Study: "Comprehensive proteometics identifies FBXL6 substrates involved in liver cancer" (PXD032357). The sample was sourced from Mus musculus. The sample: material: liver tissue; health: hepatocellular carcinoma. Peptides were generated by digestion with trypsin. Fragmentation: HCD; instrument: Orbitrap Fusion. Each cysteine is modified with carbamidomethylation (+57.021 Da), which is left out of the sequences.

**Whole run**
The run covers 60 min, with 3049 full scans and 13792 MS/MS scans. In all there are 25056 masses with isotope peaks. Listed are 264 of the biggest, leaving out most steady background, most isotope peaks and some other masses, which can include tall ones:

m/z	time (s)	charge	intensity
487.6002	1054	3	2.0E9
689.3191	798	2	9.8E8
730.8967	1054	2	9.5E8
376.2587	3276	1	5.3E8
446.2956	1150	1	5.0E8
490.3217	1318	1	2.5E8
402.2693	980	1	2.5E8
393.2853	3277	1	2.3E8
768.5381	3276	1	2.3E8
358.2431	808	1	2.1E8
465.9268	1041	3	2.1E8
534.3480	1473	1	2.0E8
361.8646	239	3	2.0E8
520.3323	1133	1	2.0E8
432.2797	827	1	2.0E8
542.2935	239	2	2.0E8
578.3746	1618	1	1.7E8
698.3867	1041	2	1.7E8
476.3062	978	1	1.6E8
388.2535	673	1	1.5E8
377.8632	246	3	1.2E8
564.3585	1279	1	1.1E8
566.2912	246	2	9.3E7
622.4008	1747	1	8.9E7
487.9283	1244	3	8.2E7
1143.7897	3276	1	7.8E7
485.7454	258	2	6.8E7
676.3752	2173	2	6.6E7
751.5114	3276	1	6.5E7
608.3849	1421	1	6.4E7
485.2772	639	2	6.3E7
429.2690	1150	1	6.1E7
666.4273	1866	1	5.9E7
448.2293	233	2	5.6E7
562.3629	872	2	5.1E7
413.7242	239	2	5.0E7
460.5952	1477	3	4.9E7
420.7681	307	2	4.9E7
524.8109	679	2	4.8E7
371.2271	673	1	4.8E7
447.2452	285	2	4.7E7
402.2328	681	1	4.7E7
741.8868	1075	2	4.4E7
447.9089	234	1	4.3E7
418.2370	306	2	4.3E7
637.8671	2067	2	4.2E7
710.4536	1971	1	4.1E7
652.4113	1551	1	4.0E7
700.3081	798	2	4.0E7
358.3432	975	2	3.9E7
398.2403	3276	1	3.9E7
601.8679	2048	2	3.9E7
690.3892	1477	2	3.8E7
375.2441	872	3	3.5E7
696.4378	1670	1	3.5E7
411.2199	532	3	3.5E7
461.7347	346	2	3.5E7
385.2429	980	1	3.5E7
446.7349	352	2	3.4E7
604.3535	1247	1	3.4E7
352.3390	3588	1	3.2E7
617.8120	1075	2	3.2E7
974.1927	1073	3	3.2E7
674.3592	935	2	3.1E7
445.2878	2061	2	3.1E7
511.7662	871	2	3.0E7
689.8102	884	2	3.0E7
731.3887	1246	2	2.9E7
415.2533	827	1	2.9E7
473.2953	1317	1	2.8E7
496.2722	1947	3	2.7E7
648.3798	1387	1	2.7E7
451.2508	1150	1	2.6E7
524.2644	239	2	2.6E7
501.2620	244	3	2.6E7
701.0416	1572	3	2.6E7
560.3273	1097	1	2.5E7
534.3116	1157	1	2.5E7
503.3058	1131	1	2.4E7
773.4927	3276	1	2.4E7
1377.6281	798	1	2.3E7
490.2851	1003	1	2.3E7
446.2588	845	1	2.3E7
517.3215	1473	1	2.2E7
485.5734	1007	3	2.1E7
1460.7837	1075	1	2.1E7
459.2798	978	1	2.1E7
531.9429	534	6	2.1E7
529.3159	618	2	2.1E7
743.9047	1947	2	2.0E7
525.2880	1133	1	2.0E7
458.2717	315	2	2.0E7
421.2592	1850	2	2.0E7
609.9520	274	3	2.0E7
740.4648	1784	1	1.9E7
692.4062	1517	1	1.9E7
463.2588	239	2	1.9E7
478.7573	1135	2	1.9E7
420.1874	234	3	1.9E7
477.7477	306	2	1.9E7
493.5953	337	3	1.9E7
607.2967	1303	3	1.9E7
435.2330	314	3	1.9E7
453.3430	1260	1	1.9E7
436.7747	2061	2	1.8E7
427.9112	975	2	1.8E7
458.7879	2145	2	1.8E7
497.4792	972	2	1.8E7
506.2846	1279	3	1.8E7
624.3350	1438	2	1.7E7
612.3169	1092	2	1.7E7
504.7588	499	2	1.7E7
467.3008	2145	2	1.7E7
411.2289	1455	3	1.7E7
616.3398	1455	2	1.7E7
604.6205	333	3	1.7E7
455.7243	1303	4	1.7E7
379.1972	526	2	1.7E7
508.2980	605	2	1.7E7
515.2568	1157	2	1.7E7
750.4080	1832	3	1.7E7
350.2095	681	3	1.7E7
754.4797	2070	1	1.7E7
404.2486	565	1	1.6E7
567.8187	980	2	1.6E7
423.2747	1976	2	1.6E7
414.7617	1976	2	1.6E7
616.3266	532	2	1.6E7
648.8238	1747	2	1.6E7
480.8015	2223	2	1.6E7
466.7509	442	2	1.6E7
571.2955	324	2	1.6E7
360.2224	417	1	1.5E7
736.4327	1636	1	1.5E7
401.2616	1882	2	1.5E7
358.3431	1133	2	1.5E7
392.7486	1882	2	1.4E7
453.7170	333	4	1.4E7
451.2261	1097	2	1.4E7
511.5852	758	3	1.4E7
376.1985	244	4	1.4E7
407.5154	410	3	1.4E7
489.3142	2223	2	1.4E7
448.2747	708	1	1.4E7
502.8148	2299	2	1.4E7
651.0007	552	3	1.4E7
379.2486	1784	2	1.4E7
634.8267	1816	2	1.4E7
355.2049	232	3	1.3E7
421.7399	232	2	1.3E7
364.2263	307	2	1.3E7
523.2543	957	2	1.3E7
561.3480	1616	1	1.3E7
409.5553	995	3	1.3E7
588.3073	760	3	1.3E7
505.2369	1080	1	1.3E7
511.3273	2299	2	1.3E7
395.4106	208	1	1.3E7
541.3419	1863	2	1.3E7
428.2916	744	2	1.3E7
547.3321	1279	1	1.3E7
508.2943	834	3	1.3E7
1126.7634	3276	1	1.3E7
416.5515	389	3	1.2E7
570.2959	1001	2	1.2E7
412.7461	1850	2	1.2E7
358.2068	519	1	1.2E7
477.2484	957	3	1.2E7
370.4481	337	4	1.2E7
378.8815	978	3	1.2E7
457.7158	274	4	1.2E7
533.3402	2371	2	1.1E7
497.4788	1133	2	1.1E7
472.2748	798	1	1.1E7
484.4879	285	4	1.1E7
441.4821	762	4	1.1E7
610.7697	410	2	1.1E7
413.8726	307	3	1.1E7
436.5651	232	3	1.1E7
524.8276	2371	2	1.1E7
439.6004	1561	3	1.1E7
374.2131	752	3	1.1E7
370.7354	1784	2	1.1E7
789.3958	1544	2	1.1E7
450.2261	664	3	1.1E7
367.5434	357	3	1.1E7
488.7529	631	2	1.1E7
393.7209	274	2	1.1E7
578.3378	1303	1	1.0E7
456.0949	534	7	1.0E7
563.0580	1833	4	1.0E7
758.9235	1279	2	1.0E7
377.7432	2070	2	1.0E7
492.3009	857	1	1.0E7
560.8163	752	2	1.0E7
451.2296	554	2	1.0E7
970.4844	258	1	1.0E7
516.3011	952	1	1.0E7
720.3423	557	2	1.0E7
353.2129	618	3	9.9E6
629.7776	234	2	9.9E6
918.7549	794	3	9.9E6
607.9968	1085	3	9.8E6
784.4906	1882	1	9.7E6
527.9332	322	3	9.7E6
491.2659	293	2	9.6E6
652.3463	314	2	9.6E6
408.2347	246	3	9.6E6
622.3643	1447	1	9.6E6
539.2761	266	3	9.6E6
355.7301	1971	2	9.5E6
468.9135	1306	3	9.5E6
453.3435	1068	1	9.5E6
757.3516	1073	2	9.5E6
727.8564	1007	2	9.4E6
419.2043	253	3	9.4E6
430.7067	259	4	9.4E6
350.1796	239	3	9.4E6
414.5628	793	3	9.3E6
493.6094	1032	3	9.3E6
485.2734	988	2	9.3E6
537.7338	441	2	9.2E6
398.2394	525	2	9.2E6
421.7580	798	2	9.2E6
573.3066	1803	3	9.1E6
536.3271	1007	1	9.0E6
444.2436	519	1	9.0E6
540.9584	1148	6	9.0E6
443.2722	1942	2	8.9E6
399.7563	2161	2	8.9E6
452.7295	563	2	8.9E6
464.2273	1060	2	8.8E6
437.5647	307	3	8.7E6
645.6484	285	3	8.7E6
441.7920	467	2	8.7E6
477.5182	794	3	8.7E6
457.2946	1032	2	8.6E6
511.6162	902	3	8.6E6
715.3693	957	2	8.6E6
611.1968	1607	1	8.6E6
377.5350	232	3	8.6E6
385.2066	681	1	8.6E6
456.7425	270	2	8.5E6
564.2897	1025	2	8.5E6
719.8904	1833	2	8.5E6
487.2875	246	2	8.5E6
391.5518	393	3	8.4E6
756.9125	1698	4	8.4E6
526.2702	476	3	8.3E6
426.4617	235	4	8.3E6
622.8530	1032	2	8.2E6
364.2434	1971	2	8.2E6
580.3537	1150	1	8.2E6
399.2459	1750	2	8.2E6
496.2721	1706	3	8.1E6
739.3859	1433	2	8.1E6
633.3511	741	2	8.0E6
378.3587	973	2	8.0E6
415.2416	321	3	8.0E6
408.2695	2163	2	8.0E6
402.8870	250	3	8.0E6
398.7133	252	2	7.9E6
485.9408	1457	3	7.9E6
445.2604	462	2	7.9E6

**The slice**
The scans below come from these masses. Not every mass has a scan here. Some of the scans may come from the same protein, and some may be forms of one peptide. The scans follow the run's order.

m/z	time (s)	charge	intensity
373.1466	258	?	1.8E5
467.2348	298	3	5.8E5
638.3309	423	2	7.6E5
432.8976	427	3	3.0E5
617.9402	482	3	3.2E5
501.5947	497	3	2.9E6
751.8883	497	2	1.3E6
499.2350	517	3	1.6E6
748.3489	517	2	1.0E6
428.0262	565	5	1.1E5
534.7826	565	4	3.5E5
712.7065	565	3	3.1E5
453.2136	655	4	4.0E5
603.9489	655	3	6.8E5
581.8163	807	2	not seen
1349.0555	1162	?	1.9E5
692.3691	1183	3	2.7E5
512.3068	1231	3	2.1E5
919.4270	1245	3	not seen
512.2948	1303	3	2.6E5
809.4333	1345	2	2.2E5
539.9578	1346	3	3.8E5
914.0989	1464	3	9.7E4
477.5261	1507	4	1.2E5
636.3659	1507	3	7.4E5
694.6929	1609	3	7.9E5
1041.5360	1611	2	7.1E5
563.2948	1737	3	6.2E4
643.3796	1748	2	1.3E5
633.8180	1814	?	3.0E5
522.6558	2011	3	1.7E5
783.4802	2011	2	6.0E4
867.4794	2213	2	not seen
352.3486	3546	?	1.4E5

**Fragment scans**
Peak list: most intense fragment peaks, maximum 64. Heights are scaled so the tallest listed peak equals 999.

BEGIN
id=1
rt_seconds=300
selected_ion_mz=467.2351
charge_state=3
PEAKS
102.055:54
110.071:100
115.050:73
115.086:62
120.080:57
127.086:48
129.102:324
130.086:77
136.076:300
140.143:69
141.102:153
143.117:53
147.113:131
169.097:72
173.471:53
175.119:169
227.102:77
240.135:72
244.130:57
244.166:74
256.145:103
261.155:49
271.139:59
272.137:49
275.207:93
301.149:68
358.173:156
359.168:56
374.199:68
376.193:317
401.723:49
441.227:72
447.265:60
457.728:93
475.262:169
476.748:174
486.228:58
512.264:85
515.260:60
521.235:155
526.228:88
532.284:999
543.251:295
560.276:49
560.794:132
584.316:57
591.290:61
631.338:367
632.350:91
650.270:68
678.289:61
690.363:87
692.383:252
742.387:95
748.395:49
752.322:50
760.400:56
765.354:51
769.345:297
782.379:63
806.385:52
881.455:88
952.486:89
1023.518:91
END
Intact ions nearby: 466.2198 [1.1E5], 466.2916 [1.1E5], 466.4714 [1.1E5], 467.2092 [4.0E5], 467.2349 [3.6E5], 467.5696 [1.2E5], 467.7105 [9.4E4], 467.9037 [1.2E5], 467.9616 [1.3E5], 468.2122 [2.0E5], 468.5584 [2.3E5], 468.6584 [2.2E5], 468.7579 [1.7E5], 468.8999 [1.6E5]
Matched peaks:
ion	m/z
y1	175.119
y3	376.193
y4	475.262
y5	532.284
y7	760.400
b2	358.173
b3	486.228
b4	543.251
b6	769.345
y2-NH3	272.137
y3-NH3	359.168
y5-NH3	515.260
y7-H2O	742.387
b4-NH3	526.228
b6-NH3	752.322
internal GVS	244.130
internal VSN	301.149
imm. E	102.055
Assignment: K(+114.04)DQGPEVGVSNR
ID confidence: 99%
Source protein: Sulfate anion transporter 1 (Slc26a1, P58735)

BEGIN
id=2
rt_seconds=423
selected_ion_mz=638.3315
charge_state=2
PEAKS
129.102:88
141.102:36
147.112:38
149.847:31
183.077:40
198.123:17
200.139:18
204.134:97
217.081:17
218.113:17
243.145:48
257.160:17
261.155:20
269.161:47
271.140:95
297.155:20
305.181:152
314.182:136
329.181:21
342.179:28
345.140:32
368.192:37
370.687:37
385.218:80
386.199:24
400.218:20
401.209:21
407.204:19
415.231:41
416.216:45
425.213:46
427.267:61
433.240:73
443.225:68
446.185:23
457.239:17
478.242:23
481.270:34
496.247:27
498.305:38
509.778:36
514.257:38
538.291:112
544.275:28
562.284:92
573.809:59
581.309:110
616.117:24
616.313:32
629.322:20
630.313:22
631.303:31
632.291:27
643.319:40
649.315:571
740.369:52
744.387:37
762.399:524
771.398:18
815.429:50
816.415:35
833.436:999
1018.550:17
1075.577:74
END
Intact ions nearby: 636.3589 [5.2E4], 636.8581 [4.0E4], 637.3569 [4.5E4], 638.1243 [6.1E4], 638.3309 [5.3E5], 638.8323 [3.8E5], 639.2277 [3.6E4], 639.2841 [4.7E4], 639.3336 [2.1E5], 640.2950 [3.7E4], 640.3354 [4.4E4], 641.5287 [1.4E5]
Matched peaks:
ion	m/z
y1	147.112
y2	204.134
y3	305.181
y4	433.240
y5	562.284
y6	649.315
y7	762.399
y8	833.436
y9	1075.577
y9++	538.291
y10++	573.809
b3	443.225
b4	514.257
y1-H2O	129.102
y4-NH3	416.216
y5-H2O	544.275
y6-H2O	631.303
y6-NH3	632.291
y7-H2O	744.387
y8-H2O	815.429
y8-NH3	816.415
b2-H2O	183.077
b3-H2O	425.213
b4-H2O	496.247
a3	415.231
precursor-H2O++	629.322
internal SE	217.081
internal AK(+114.04)	314.182
internal SEQ	345.140
internal AK(+114.04)A	385.218
internal K(+114.04)AI	427.267
internal SEQT	446.185
internal AK(+114.04)AI	498.305
Assignment: (+42.01)-SAK(+114.04)AISEQTGK
ID confidence: 99%
Source protein: ATP-citrate synthase (Acly, Q91V92)

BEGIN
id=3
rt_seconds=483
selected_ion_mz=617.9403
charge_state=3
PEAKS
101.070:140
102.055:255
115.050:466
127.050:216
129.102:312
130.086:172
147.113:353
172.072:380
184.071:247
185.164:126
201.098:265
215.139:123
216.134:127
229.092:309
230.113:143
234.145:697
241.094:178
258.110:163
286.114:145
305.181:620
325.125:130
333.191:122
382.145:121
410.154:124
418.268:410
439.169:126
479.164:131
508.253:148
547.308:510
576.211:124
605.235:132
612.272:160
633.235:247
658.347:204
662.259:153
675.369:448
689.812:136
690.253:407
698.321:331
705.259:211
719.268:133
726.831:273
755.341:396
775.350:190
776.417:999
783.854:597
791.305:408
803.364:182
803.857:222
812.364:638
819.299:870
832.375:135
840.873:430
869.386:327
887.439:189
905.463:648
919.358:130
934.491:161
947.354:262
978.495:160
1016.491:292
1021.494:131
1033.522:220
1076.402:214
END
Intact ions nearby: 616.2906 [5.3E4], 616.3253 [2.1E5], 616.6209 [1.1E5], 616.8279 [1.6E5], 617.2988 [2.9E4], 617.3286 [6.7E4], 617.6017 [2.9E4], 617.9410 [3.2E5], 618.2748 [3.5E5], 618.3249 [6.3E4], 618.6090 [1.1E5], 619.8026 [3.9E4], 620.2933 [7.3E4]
Matched peaks: none
Assignment: unknown

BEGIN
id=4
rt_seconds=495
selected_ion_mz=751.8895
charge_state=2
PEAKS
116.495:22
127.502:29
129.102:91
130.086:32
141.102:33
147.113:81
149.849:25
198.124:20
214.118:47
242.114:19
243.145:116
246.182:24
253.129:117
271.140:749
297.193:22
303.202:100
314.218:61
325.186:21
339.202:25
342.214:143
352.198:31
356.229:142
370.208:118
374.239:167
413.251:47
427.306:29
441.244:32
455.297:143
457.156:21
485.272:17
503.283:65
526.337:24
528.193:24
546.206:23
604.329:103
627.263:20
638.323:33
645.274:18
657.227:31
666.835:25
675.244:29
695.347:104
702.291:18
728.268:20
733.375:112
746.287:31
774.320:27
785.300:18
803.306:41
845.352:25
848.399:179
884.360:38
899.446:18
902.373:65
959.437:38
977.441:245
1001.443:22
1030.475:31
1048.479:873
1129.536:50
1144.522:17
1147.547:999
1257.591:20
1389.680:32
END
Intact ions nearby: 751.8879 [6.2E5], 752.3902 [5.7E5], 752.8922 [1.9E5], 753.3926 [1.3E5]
Matched peaks:
ion	m/z
y1	147.113
y2	246.182
y3	303.202
y4	374.239
y5	503.283
y6	604.329
y7	733.375
y8	848.399
y9	977.441
y10	1048.479
y11	1147.547
y12	1389.680
y12++	695.347
b2	356.229
b3	455.297
b4	526.337
b7	899.446
b9	1129.536
b11	1257.591
y1-H2O	129.102
y1-NH3	130.086
y5-H2O	485.272
y9-H2O	959.437
y10-H2O	1030.475
b2-NH3	339.202
a3	427.306
internal K(+114.04)V-CO	314.218
internal K(+114.04)V	342.214
internal K(+114.04)VA	413.251
Assignment: IK(+114.04)VAEDETEAGVK
ID confidence: 99%
Source protein: Amino acid transporter heavy chain SLC3A2 (Slc3a2, P10852)

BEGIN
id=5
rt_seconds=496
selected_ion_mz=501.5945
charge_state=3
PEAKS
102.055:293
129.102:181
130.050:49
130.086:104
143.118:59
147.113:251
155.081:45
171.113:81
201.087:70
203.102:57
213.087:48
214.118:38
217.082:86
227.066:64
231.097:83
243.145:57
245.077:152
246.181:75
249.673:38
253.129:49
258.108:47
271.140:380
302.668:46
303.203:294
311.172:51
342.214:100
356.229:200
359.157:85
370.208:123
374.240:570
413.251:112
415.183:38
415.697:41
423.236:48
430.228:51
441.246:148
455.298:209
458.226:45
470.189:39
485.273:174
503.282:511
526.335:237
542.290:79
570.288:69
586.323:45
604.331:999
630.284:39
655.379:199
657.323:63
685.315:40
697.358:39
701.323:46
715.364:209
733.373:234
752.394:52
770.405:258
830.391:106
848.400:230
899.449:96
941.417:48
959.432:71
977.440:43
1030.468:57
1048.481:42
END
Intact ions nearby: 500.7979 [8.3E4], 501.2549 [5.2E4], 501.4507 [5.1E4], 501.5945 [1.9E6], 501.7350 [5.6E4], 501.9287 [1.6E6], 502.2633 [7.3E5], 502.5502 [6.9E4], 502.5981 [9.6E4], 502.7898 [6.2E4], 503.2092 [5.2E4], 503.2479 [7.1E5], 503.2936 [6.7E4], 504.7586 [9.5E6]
The same neutral mass as scan 4, at another charge and at about the same time. The peaks in common include scan 4's y3, y4, y5, y6, y7, y8, y9 and y10.
Matched peaks:
ion	m/z
y1	147.113
y2	246.181
y3	303.203
y4	374.240
y5	503.282
y6	604.331
y6++	302.668
y7	733.373
y8	848.400
y9	977.440
y10	1048.481
b2	356.229
b3	455.298
b4	526.335
b5	655.379
b6	770.405
b7	899.449
y1-H2O	129.102
y1-NH3	130.086
y5-H2O	485.273
y6-H2O	586.323
y7-H2O	715.364
y8-H2O	830.391
y8-H2O++	415.697
y9-H2O	959.432
y10-H2O	1030.468
b6-H2O	752.394
internal VA-CO	143.118
internal VA	171.113
internal AE	201.087
internal ET-CO	203.102
internal ET-H2O	213.087
internal ED-CO	217.082
internal ED-H2O	227.066
internal ET	231.097
internal ED	245.077
internal EAG	258.108
internal K(+114.04)V	342.214
internal TEAG	359.157
internal K(+114.04)VA	413.251
internal VAED	415.183
internal K(+114.04)VAE	542.290
imm. E	102.055
Assignment: IK(+114.04)VAEDETEAGVK
ID confidence: 99%
Source protein: Amino acid transporter heavy chain SLC3A2 (Slc3a2, P10852)

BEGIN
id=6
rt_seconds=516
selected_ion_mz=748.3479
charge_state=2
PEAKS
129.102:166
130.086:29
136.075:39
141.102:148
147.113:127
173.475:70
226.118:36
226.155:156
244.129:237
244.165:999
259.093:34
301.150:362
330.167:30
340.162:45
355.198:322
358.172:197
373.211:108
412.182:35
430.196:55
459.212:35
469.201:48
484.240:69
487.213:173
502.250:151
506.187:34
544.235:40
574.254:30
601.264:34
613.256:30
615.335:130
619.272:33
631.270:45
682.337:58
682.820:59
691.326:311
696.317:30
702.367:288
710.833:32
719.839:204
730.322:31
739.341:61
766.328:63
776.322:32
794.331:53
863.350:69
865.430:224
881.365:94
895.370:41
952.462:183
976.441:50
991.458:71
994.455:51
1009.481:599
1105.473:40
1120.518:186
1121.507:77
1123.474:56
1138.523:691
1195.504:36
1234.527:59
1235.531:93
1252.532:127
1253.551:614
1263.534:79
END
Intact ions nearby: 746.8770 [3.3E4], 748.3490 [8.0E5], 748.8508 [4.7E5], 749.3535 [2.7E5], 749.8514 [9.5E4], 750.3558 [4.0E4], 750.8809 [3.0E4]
Matched peaks:
ion	m/z
y1	147.113
y2	244.165
y3	373.211
y4	502.250
y5	615.335
y6	702.367
y7	865.430
y8	952.462
y9	1009.481
y10	1138.523
y11	1253.551
b2	358.172
b3	487.213
b4	544.235
b5	631.270
b6	794.331
b7	881.365
b8	994.455
b10	1252.532
y1-H2O	129.102
y1-NH3	130.086
y2-H2O	226.155
y3-H2O	355.198
y4-H2O	484.240
y10-H2O	1120.518
y10-NH3	1121.507
b2-H2O	340.162
b3-H2O	469.201
b5-H2O	613.256
b6-H2O	776.322
b7-H2O	863.350
b8-H2O	976.441
b9-H2O	1105.473
b10-H2O	1234.527
precursor-H2O++	739.341
internal EE	259.093
internal SLE	330.167
imm. Y	136.075
Assignment: K(+114.04)DEGSYSLEEPK
ID confidence: 99%
Source protein: Syndecan-1 (Sdc1, P18828)

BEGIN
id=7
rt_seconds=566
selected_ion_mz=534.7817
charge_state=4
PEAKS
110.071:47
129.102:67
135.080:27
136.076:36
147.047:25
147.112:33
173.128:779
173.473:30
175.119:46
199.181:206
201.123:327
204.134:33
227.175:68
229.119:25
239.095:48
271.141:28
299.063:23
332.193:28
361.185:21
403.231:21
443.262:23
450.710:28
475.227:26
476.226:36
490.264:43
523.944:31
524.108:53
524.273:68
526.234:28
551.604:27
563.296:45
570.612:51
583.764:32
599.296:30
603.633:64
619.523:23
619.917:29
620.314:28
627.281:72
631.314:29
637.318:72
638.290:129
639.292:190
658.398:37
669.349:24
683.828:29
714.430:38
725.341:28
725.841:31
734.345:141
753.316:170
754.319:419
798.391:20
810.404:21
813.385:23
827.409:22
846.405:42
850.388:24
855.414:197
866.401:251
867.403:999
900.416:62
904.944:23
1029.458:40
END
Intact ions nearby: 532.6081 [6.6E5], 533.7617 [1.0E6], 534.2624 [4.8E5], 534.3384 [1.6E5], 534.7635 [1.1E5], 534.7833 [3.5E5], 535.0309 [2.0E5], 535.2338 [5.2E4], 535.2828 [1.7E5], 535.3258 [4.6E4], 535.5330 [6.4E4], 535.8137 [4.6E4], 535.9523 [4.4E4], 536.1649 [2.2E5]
Matched peaks:
ion	m/z
y1	147.112
y2	204.134
y3	332.193
y4	403.231
y5	490.264
y8	813.385
y9	900.416
y9++	450.710
y10	1029.458
y11++	583.764
y12++	627.281
y13++	683.828
y14++	734.345
y15++	855.414
y15+++	570.612
y16++	904.944
y16+++	603.633
y17+++	637.318
b2	227.175
y1-H2O	129.102
y14-H2O++	725.341
y15-H2O++	846.405
a2	199.181
internal TVK(+114.04)	443.262
imm. H	110.071
y14-H2O++ M+1	725.841
Assignment: LLTVK(+114.04)TISHESGEHSAQGK
ID confidence: 99%
Source protein: Endomucin (Emcn, Q9R0H2)

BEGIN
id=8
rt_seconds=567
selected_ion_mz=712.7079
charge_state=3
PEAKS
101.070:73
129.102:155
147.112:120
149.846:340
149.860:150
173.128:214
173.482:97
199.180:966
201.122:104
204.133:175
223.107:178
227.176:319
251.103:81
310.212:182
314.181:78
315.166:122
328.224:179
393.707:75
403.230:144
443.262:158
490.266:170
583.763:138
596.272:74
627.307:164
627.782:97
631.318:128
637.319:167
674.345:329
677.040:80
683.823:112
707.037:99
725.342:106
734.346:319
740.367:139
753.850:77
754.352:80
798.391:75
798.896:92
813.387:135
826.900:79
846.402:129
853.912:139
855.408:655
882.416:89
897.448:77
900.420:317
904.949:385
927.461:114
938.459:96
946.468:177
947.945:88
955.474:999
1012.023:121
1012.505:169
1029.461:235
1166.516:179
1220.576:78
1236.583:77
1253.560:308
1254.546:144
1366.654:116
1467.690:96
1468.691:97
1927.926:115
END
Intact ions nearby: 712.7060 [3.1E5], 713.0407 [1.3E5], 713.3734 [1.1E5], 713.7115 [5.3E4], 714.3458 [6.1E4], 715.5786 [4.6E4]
Same neutral mass as scan 7, at another charge and at about the same time. The peaks in common include that scan's y9, y10, y11++, y13++, y14++, y15++, y16++ and y17+++.
Matched peaks:
ion	m/z
y1	147.112
y2	204.133
y4	403.230
y5	490.266
y8	813.387
y9	900.420
y10	1029.461
y11	1166.516
y11++	583.763
y12	1253.560
y13	1366.654
y13++	683.823
y14	1467.690
y14++	734.346
y15++	855.408
y16++	904.949
y17++	955.474
y17+++	637.319
y18++	1012.023
b2	227.176
b3	328.224
y1-H2O	129.102
y3-H2O	314.181
y3-NH3	315.166
y9-H2O	882.416
y14-H2O++	725.342
y15-H2O++	846.402
y17-H2O++	946.468
b3-H2O	310.212
a2	199.180
precursor-NH3+++	707.037
internal TV-CO	173.128
internal TV	201.122
internal TVK(+114.04)	443.262
imm. Q	101.070
y14 M+1	1468.691
Assignment: LLTVK(+114.04)TISHESGEHSAQGK
ID confidence: 99%
Source protein: Endomucin (Emcn, Q9R0H2)

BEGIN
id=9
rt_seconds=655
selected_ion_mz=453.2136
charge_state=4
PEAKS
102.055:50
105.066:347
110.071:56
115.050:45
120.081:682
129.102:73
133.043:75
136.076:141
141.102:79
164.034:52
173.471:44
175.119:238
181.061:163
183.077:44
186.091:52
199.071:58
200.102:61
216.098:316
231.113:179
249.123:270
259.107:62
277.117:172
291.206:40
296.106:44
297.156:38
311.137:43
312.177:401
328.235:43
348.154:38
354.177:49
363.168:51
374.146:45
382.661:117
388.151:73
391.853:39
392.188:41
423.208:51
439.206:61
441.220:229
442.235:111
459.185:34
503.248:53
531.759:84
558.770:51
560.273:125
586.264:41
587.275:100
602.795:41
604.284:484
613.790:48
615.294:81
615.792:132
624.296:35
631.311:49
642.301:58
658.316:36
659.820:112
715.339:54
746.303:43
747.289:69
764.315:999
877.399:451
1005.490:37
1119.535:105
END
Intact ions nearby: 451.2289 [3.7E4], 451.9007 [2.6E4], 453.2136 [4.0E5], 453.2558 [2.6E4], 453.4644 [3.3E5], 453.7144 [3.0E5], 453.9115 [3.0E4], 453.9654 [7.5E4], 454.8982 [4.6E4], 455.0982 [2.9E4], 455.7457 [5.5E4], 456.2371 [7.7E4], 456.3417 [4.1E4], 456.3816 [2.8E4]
Matched peaks:
ion	m/z
y1	175.119
y2	312.177
y3	441.220
y4	604.284
y5	764.315
y5++	382.661
y6	877.399
y6++	439.206
y7	1119.535
y7++	560.273
y8++	624.296
y9++	659.820
b2	216.098
b3	363.168
y3-H2O	423.208
y5-H2O	746.303
y5-NH3	747.289
y5-NH3++	374.146
y8-H2O++	615.294
y8-NH3++	615.792
y10-H2O++	715.339
b2-NH3	199.071
internal AQ	200.102
internal FE-CO	249.123
internal FE-H2O	259.107
internal FE	277.117
internal FEA	348.154
imm. E	102.055
imm. H	110.071
imm. F	120.081
imm. C(cam)	133.043
imm. Y	136.076
Assignment: SQFEAQK(+114.04)ICYEHR
ID confidence: 99%
Source protein: Isocitrate dehydrogenase [NADP] cytoplasmic (Idh1, O88844)

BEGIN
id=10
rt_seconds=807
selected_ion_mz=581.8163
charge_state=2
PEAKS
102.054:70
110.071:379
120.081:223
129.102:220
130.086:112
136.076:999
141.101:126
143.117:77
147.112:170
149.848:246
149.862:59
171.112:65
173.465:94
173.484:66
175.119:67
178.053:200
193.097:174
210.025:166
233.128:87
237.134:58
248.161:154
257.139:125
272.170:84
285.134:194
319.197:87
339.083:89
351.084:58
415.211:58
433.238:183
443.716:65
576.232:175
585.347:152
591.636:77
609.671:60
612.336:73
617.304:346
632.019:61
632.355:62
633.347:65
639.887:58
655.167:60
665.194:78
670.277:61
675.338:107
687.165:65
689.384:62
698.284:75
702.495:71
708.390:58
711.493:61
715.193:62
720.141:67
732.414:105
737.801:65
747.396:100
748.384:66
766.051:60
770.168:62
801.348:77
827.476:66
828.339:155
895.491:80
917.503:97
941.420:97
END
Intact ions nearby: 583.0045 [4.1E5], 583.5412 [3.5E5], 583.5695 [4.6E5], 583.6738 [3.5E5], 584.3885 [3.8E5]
Matched peaks:
ion	m/z
y1	147.112
y2	248.161
y3	319.197
y4	433.238
b4	617.304
y1-H2O	129.102
y1-NH3	130.086
Assignment: TK(+114.04)LCLNATK
ID confidence: 80%
Other possibilities: something else, probability 20%
Source protein: Radial spoke head 14 homolog (Rsph14, Q9D3W1), if the peptide is right

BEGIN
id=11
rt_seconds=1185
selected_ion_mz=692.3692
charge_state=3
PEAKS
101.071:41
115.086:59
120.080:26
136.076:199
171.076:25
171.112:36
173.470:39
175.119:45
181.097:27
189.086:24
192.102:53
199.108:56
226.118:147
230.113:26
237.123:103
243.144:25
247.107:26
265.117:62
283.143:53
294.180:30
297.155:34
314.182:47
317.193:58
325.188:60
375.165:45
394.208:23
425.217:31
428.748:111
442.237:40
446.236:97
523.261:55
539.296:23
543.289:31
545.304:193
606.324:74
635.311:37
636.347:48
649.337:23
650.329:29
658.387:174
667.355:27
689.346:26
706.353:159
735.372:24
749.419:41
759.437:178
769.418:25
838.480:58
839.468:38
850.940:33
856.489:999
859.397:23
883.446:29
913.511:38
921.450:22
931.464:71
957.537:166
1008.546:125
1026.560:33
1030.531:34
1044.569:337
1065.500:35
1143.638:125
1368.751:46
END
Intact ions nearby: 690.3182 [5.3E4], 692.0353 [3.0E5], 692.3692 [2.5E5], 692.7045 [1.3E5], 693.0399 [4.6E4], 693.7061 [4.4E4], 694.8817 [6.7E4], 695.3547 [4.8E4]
Matched peaks: none
Assignment: no peptide assigned

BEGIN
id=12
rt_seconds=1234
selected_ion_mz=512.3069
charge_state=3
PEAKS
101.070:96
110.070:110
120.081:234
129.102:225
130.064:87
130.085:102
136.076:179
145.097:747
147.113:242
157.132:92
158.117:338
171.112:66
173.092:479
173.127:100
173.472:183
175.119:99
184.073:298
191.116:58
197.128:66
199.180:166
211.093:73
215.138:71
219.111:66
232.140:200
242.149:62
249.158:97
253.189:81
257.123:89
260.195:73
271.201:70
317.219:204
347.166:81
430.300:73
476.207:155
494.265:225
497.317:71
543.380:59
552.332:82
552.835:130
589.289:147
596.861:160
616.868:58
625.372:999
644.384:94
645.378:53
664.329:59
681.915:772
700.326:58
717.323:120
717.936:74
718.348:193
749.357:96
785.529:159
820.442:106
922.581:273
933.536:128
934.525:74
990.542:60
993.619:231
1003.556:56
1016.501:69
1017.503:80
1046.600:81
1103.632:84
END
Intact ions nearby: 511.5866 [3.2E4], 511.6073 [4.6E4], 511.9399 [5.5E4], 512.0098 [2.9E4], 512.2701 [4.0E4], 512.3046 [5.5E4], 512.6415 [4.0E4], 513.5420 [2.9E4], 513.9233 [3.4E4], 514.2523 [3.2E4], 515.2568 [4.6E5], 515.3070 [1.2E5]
Matched peaks:
ion	m/z
y1	147.113
y2	260.195
y3	317.219
y4	430.300
y5	543.380
y6	785.529
y7	922.581
y8	993.619
y8++	497.317
y10++	596.861
y11++	625.372
y12++	681.915
b2	173.092
y1-H2O	129.102
y1-NH3	130.085
y9-NH3++	552.835
a2	145.097
internal IG	171.112
internal AIG	242.149
internal GAQ	257.123
imm. Q	101.070
imm. H	110.070
Assignment: TAIGAQAHK(+114.04)LLGLK
ID confidence: 99%
Source protein: Voltage-dependent calcium channel gamma-like subunit (Tmem37, Q9JJV3)

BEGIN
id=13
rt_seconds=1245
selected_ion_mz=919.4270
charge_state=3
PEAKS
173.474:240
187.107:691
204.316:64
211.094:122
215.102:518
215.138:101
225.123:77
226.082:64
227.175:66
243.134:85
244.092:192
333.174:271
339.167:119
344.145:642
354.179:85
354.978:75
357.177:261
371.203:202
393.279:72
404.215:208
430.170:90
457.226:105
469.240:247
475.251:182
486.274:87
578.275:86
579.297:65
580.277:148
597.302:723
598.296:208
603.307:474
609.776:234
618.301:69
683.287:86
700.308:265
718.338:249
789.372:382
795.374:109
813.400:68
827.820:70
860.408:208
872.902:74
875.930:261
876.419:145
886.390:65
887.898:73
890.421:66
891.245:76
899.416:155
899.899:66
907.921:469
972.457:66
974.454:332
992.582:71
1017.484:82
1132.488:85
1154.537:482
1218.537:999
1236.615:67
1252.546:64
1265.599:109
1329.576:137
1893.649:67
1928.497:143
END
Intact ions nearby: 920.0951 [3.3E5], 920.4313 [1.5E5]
Matched peaks:
ion	m/z
y3	333.174
y4	404.215
y5	475.251
y7	603.307
y8	718.338
y9	789.372
y10	860.408
y11	974.454
y13	1218.537
y13++	609.776
y17++	907.921
b2	215.102
b3	344.145
b4	457.226
b6	700.308
b7	813.400
y13-CH4SO	1154.537
y14-NH3	1329.576
y17-NH3++	899.416
b6-NH3	683.287
a2	187.107
internal EL-CO	215.138
internal EL-H2O	225.123
internal NE-H2O	226.082
internal EL	243.134
internal NE	244.092
internal ELN-H2O	339.167
internal ELN	357.177
internal K(+114.04)Q	371.203
internal PEK(+114.04)	469.240
internal PEK(+114.04)Q	597.302
Assignment: DVELNELEPEK(+114.04)QPM(+15.99)NAADGAAAGEK
ID confidence: 99%
Source protein: Amino acid transporter heavy chain SLC3A2 (Slc3a2, P10852)

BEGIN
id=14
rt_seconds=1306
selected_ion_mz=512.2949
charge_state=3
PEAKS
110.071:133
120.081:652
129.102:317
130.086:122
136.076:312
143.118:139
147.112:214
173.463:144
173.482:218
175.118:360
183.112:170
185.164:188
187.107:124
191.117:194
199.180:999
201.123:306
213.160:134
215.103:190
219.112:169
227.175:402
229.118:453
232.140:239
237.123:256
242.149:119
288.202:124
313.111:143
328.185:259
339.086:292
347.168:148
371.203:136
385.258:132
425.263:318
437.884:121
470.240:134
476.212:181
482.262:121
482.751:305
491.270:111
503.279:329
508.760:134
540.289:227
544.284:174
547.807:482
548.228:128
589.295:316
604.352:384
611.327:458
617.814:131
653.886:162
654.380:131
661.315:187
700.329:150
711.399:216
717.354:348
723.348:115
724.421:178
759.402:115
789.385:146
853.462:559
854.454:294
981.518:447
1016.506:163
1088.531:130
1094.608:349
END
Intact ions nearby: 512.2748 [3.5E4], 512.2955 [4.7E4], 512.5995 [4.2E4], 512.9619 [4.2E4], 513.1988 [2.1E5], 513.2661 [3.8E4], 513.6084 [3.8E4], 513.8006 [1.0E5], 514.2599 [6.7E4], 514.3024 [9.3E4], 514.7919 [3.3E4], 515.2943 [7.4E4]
Matched peaks:
ion	m/z
y1	175.118
y2	288.202
y3	425.263
y4	540.289
y5	611.327
y6	853.462
y7	981.518
y7++	491.270
y8	1094.608
y8++	547.807
y9++	604.352
y10++	653.886
y11++	711.399
b2	229.118
b3	328.185
y7-H2O++	482.262
y7-NH3++	482.751
a2	201.123
imm. H	110.071
Assignment: LDVLLQK(+114.04)ADHLR
ID confidence: 99%
Source protein: Regulator of microtubule dynamics protein 2 (Rmdn2, Q8BSE0)

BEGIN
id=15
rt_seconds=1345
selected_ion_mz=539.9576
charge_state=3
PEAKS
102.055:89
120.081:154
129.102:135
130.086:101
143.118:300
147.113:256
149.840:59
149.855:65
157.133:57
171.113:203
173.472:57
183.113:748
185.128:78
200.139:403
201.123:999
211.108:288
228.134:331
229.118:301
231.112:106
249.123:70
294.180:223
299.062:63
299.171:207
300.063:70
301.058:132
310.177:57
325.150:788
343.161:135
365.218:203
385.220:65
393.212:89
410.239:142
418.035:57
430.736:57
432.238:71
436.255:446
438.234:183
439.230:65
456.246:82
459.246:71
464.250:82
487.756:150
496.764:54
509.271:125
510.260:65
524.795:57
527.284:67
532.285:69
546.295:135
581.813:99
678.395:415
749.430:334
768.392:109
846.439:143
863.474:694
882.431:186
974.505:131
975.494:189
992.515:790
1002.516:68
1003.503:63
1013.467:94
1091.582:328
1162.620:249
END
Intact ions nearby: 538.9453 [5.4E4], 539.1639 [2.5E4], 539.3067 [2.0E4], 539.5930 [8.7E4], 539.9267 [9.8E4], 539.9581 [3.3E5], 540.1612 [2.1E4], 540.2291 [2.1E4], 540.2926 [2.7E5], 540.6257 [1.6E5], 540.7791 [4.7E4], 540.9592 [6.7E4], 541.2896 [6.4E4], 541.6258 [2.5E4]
Matched peaks:
ion	m/z
y1	147.113
y2	294.180
y3	365.218
y3++	183.113
y4	436.255
y5	678.395
y6	749.430
y7	863.474
y7++	432.238
y8	992.515
y8++	496.764
y9	1091.582
y9++	546.295
y10	1162.620
y10++	581.813
b2	229.118
b3	343.161
b4	456.246
b5	527.284
y1-H2O	129.102
y1-NH3	130.086
y7-NH3	846.439
y8-H2O	974.505
y8-NH3	975.494
y8-H2O++	487.756
b2-H2O	211.108
b3-H2O	325.150
b4-H2O	438.234
b5-H2O	509.271
b5-NH3	510.260
a1	102.055
a2	201.123
internal AV-CO	143.118
internal LA-CO	157.133
internal AV	171.113
internal LA	185.128
internal NL-CO	200.139
internal NL	228.134
internal NLA	299.171
internal AK(+114.04)A	385.220
internal K(+114.04)AAF	532.285
imm. F	120.081
Assignment: EVNLAVENAK(+114.04)AAFK
ID confidence: 99%
Source protein: 4-trimethylaminobutyraldehyde dehydrogenase (Aldh9a1, Q9JLJ2)

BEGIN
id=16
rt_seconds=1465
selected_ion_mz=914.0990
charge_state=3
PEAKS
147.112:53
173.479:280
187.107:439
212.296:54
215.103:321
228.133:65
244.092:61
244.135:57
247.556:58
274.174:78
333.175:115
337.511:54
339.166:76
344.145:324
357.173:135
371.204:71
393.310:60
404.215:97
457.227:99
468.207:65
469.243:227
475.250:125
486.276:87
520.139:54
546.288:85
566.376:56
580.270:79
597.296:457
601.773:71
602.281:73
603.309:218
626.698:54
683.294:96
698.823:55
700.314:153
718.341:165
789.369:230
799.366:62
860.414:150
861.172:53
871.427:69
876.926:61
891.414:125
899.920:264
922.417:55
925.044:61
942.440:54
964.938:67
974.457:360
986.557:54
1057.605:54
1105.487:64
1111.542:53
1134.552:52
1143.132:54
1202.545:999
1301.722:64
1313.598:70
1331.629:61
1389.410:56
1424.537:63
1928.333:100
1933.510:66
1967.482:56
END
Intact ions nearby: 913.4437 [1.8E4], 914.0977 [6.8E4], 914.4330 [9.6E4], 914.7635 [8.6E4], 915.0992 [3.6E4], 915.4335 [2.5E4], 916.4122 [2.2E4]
Compared with scan 13, this peptide measures about 15.98 Da lighter. Shared peaks include scan 13's y3, y4, y5, y7, y8, y9, y10 and y11. Moved by the same mass, divided by the ion's charge: that scan's y13 to 1202.545, y13++ to 601.773, y17++ to 899.920.
Matched peaks:
ion	m/z
y1	147.112
y3	333.175
y4	404.215
y5	475.250
y6	546.288
y7	603.309
y8	718.341
y9	789.369
y10	860.414
y11	974.457
y12	1105.487
y13	1202.545
y13++	601.773
y17++	899.920
b2	215.103
b3	344.145
b4	457.227
b6	700.314
b8	942.440
y17-NH3++	891.414
b6-NH3	683.294
a2	187.107
internal LN	228.133
internal NE	244.092
internal ELN-H2O	339.166
internal ELN	357.173
internal K(+114.04)Q	371.204
internal PEK(+114.04)	469.243
internal PEK(+114.04)Q	597.296
Assignment: DVELNELEPEK(+114.04)QPMNAADGAAAGEK
ID confidence: 99%
Source protein: Amino acid transporter heavy chain SLC3A2 (Slc3a2, P10852)

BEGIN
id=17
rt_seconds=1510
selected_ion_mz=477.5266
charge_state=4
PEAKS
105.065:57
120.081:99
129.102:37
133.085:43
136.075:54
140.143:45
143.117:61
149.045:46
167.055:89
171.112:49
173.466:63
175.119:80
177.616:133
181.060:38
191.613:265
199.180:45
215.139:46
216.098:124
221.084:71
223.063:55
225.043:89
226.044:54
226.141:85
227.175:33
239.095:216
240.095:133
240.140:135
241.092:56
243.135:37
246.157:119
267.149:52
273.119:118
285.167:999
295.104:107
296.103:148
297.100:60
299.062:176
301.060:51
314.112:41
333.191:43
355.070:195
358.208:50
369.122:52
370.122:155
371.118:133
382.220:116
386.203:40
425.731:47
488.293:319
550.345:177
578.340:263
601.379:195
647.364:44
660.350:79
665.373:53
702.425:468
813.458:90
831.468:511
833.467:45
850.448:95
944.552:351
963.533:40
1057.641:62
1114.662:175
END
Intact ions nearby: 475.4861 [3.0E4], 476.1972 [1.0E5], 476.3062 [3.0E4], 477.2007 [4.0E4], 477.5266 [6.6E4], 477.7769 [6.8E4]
Matched peaks:
ion	m/z
y1	175.119
y2	246.157
y3	488.293
y4	601.379
y5	702.425
y6	831.468
y7	944.552
y8	1057.641
y9	1114.662
b2	285.167
b3	382.220
b3++	191.613
b4++	240.140
b5	578.340
b6	665.373
b6++	333.191
b8	850.448
b8++	425.731
b9	963.533
y6-H2O	813.458
b6-H2O	647.364
a5	550.345
internal GL-CO	143.117
internal GL	171.112
internal LL-CO	199.180
internal TL	215.139
internal SQ	216.098
internal LL	227.175
internal LE	243.135
internal SQG	273.119
internal SQGL	386.203
Assignment: RQPPVSQGLLETLK(+114.04)AR
ID confidence: 99%
Source protein: Sulfate anion transporter 1 (Slc26a1, P58735)

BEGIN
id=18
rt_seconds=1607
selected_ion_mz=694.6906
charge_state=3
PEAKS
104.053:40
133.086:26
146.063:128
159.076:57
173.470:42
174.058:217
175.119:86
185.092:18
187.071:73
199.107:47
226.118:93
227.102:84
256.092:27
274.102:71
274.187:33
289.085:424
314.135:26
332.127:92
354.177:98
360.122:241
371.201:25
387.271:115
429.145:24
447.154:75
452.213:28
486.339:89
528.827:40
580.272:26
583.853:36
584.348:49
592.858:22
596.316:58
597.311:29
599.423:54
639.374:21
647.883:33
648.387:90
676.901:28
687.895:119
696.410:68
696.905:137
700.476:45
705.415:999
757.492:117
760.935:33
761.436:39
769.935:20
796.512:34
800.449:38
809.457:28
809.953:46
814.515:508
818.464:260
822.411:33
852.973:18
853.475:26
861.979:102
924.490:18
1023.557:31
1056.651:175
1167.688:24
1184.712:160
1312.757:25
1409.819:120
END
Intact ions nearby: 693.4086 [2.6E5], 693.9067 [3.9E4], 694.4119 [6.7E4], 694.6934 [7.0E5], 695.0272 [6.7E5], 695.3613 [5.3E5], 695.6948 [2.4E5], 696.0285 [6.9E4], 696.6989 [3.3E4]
Matched peaks:
ion	m/z
y1	175.119
y2	274.187
y3	387.271
y4	486.339
y5	599.423
y6	700.476
y7	757.492
y8	814.515
y9	1056.651
y9++	528.827
y10	1184.712
y10++	592.858
y11	1312.757
y12	1409.819
y12++	705.415
y13++	769.935
y14++	818.464
y15++	861.979
b1	174.058
b2	289.085
b3	360.122
b4	447.154
y10-NH3	1167.688
y10-H2O++	583.853
y10-NH3++	584.348
y11-H2O++	647.883
y12-H2O++	696.410
y12-NH3++	696.905
y13-H2O++	760.935
y14-H2O++	809.457
y14-NH3++	809.953
y15-H2O++	852.973
b4-H2O	429.145
a1	146.063
a3	332.127
internal AS	159.076
internal SP	185.092
internal DA	187.071
internal PE-CO	199.107
internal PQ	226.118
internal PE	227.102
internal DAS-H2O	256.092
internal DAS	274.102
internal SPE	314.135
internal PQQ	354.177
internal QK(+114.04)	371.201
internal PEPQ	452.213
internal PEPQQ	580.272
internal PQQK(+114.04)	596.316
internal PEPQQK(+114.04)	822.411
imm. M	104.053
y13-H2O++ M+1	761.436
y15-H2O++ M+1	853.475
Assignment: (+42.01)-MDASPEPQQK(+114.04)GGTLVLVR
ID confidence: 99%
Source protein: Sulfate anion transporter 1 (Slc26a1, P58735)

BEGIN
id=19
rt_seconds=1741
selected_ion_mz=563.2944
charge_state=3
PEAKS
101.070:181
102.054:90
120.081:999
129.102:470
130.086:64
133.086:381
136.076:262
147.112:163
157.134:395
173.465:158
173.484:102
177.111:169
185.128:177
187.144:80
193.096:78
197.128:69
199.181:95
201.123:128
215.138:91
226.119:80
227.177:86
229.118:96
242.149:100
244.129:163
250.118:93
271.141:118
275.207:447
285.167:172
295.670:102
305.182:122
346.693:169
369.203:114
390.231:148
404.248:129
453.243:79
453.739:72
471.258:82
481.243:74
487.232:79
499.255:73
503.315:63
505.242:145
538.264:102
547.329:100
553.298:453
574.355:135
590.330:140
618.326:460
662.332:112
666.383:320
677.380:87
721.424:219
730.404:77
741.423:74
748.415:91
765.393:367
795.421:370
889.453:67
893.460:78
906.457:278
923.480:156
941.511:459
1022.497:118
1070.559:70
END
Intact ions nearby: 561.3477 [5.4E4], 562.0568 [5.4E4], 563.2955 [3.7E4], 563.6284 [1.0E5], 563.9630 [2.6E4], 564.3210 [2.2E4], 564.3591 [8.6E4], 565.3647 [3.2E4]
Matched peaks:
ion	m/z
y1	147.112
y2	275.207
y3	390.231
y4	553.298
y5	666.383
y6	795.421
y7	923.480
y8	1070.559
b3	505.242
b4	618.326
b5	765.393
b6	893.460
b7	1022.497
y1-H2O	129.102
y1-NH3	130.086
y7-NH3	906.457
y7-H2O++	453.243
y7-NH3++	453.739
b3-H2O	487.232
a4	590.330
internal DI-CO	201.123
internal DI	229.118
internal DK	244.129
internal K(+114.04)DI	471.258
imm. Q	101.070
imm. E	102.054
imm. F	120.081
imm. Y	136.076
Assignment: FK(+114.04)DIFQEIYDKK
ID confidence: 99%
Source protein: Isocitrate dehydrogenase [NADP] cytoplasmic (Idh1, O88844)
Apparently also in the isolation window: ALGYFAVVTGK (2+, m/z 563.32): b2 185.128, b3 242.149, y3 305.182, y4 404.248, y6 574.355, y7 721.424, y9 941.511

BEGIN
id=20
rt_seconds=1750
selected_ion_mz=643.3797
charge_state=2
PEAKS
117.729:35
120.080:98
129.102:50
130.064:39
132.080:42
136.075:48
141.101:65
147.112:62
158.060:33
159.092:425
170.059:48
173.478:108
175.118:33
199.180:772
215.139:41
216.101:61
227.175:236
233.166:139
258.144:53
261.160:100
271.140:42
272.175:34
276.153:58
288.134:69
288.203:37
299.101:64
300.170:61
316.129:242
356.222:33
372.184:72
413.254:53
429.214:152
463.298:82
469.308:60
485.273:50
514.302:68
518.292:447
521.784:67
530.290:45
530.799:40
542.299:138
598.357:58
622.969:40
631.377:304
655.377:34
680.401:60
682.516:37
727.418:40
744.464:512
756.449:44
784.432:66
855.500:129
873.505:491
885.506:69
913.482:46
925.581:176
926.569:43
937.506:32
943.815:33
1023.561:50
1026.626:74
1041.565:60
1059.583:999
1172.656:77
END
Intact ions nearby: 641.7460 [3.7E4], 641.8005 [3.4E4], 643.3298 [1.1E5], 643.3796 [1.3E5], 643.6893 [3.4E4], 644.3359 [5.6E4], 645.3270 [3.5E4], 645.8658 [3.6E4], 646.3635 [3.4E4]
Matched peaks:
ion	m/z
y1	147.112
y2	276.153
y3	518.292
y4	631.377
y5	744.464
y6	873.505
y7	1059.583
y7++	530.290
y8	1172.656
b2	227.175
b3	413.254
b4	542.299
b5	655.377
y1-H2O	129.102
y2-H2O	258.144
y6-H2O	855.500
y7-H2O	1041.565
y7-NH3++	521.784
a2	199.180
a4	514.302
internal IW-CO	272.175
internal WE-CO	288.134
internal IW	300.170
internal WE	316.129
internal IWE	429.214
internal IK(+114.04)E	485.273
internal ELIK(+114.04)	598.357
imm. W	159.092
Assignment: IIWELIK(+114.04)EK
ID confidence: 99%
Source protein: Isocitrate dehydrogenase [NADP] cytoplasmic (Idh1, O88844)

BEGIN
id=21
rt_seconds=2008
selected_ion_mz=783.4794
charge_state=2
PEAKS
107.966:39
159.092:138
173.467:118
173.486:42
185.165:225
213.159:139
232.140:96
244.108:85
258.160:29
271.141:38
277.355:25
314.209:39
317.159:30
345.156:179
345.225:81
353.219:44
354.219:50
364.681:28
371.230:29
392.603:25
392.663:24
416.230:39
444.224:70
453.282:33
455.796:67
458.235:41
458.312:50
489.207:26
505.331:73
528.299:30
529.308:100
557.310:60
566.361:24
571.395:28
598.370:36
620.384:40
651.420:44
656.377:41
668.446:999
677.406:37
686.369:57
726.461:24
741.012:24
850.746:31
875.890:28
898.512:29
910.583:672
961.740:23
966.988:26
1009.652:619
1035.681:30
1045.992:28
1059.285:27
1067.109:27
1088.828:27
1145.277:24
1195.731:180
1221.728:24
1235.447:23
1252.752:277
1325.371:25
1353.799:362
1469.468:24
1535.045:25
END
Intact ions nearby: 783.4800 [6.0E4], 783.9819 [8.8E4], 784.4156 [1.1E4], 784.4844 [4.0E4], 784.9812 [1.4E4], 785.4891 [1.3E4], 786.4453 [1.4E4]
Matched peaks:
ion	m/z
y2	232.140
y3	345.225
y4	458.312
y5	571.395
y6	668.446
y7	910.583
y7++	455.796
y8	1009.652
y8++	505.331
y9	1195.731
y9++	598.370
y10	1252.752
y11	1353.799
y11++	677.406
b2	213.159
b3	314.209
b4	371.230
b5	557.310
b6	656.377
b7	898.512
b10	1221.728
y6-NH3	651.420
b4-H2O	353.219
a2	185.165
internal GW	244.108
internal TGW	345.156
internal VTGW	444.224
internal K(+114.04)PI	453.282
imm. W	159.092
Assignment: LVTGWVK(+114.04)PIIIGR
ID confidence: 99%
Source protein: Isocitrate dehydrogenase [NADP] cytoplasmic (Idh1, O88844)

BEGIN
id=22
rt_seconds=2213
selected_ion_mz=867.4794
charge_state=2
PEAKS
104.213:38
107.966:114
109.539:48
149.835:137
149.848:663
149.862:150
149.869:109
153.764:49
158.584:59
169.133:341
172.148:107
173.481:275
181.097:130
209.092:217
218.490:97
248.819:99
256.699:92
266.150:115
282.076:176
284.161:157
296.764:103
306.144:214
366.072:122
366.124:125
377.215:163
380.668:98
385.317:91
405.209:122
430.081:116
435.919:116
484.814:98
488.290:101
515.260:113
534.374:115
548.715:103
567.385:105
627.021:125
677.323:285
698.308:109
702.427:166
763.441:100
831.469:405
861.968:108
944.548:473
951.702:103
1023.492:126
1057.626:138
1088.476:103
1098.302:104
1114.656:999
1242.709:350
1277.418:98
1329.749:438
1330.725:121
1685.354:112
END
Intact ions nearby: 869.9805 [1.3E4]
Relative to scan 17, the neutral mass is about 173.13 Da lighter. Recurring here: scan 17's y3, y5, y6, y7, y8 and y9. Shifted by that mass: scan 17's b3 to 209.092 (b2 here), b5 to 405.209 (b4 here), b8 to 677.323 (b7 here).
Matched peaks:
ion	m/z
y3	488.290
y5	702.427
y6	831.469
y7	944.548
y8	1057.626
y9	1114.656
y10	1242.709
y11	1329.749
y13++	763.441
b2	209.092
b3	306.144
b4	405.209
b7	677.323
a2	181.097
a4	377.215
internal PVS-H2O	266.150
internal PVS	284.161
Assignment: (-17.03)-QPPVSQGLLETLK(+114.04)AR
ID confidence: 99%
Source protein: Sulfate anion transporter 1 (Slc26a1, P58735)

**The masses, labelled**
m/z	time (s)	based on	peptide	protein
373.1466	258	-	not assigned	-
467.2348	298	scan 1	K(+114.04)DQGPEVGVSNR	Slc26a1
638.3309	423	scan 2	(+42.01)-SAK(+114.04)AISEQTGK	Acly
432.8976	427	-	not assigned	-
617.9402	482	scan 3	not assigned	-
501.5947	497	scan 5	IK(+114.04)VAEDETEAGVK	Slc3a2
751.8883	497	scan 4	IK(+114.04)VAEDETEAGVK	Slc3a2
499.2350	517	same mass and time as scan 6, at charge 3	K(+114.04)DEGSYSLEEPK	Sdc1
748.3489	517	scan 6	K(+114.04)DEGSYSLEEPK	Sdc1
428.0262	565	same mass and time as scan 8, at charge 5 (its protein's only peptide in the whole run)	LLTVK(+114.04)TISHESGEHSAQGK	Emcn (rests on one peptide)
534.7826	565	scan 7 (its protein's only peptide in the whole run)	LLTVK(+114.04)TISHESGEHSAQGK	Emcn (rests on one peptide)
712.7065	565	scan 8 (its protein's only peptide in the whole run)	LLTVK(+114.04)TISHESGEHSAQGK	Emcn (rests on one peptide)
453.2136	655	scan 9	SQFEAQK(+114.04)ICYEHR	Idh1
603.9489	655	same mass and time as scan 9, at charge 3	SQFEAQK(+114.04)ICYEHR	Idh1
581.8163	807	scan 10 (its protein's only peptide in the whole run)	TK(+114.04)LCLNATK (uncertain)	Rsph14, if the peptide is right (rests on one peptide)
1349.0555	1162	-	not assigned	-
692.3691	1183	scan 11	not assigned	-
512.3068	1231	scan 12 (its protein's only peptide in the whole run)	TAIGAQAHK(+114.04)LLGLK	Tmem37 (rests on one peptide)
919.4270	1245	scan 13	DVELNELEPEK(+114.04)QPM(+15.99)NAADGAAAGEK	Slc3a2
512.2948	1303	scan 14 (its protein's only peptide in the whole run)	LDVLLQK(+114.04)ADHLR	Rmdn2 (rests on one peptide)
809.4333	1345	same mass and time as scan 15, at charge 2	EVNLAVENAK(+114.04)AAFK	Aldh9a1
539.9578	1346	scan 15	EVNLAVENAK(+114.04)AAFK	Aldh9a1
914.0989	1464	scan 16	DVELNELEPEK(+114.04)QPMNAADGAAAGEK	Slc3a2
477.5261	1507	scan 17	RQPPVSQGLLETLK(+114.04)AR	Slc26a1
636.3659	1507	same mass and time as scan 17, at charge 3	RQPPVSQGLLETLK(+114.04)AR	Slc26a1
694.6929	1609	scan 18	(+42.01)-MDASPEPQQK(+114.04)GGTLVLVR	Slc26a1
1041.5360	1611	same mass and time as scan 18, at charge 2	(+42.01)-MDASPEPQQK(+114.04)GGTLVLVR	Slc26a1
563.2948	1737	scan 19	FK(+114.04)DIFQEIYDKK	Idh1
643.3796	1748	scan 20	IIWELIK(+114.04)EK	Idh1
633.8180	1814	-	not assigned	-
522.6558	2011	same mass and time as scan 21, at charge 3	LVTGWVK(+114.04)PIIIGR	Idh1
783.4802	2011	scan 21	LVTGWVK(+114.04)PIIIGR	Idh1
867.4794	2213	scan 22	(-17.03)-QPPVSQGLLETLK(+114.04)AR	Slc26a1
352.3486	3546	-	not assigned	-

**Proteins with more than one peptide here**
- Scans 1, 17, 18 and 22: 4 peptides of Sulfate anion transporter 1 (Slc26a1, P58735). These scans cover residues 1-34 and 578-589 of its 704 residues.
- Scans 4, 5, 13 and 16: 2 peptides of Amino acid transporter heavy chain SLC3A2 (Slc3a2, P10852). These scans cover residues 11-35 and 41-53 of its 526 residues.
- Scans 9, 19, 20 and 21: 4 peptides of Isocitrate dehydrogenase [NADP] cytoplasmic (Idh1, O88844). These scans cover residues 21-29, 120-132, 223-234 and 237-249 of its 414 residues.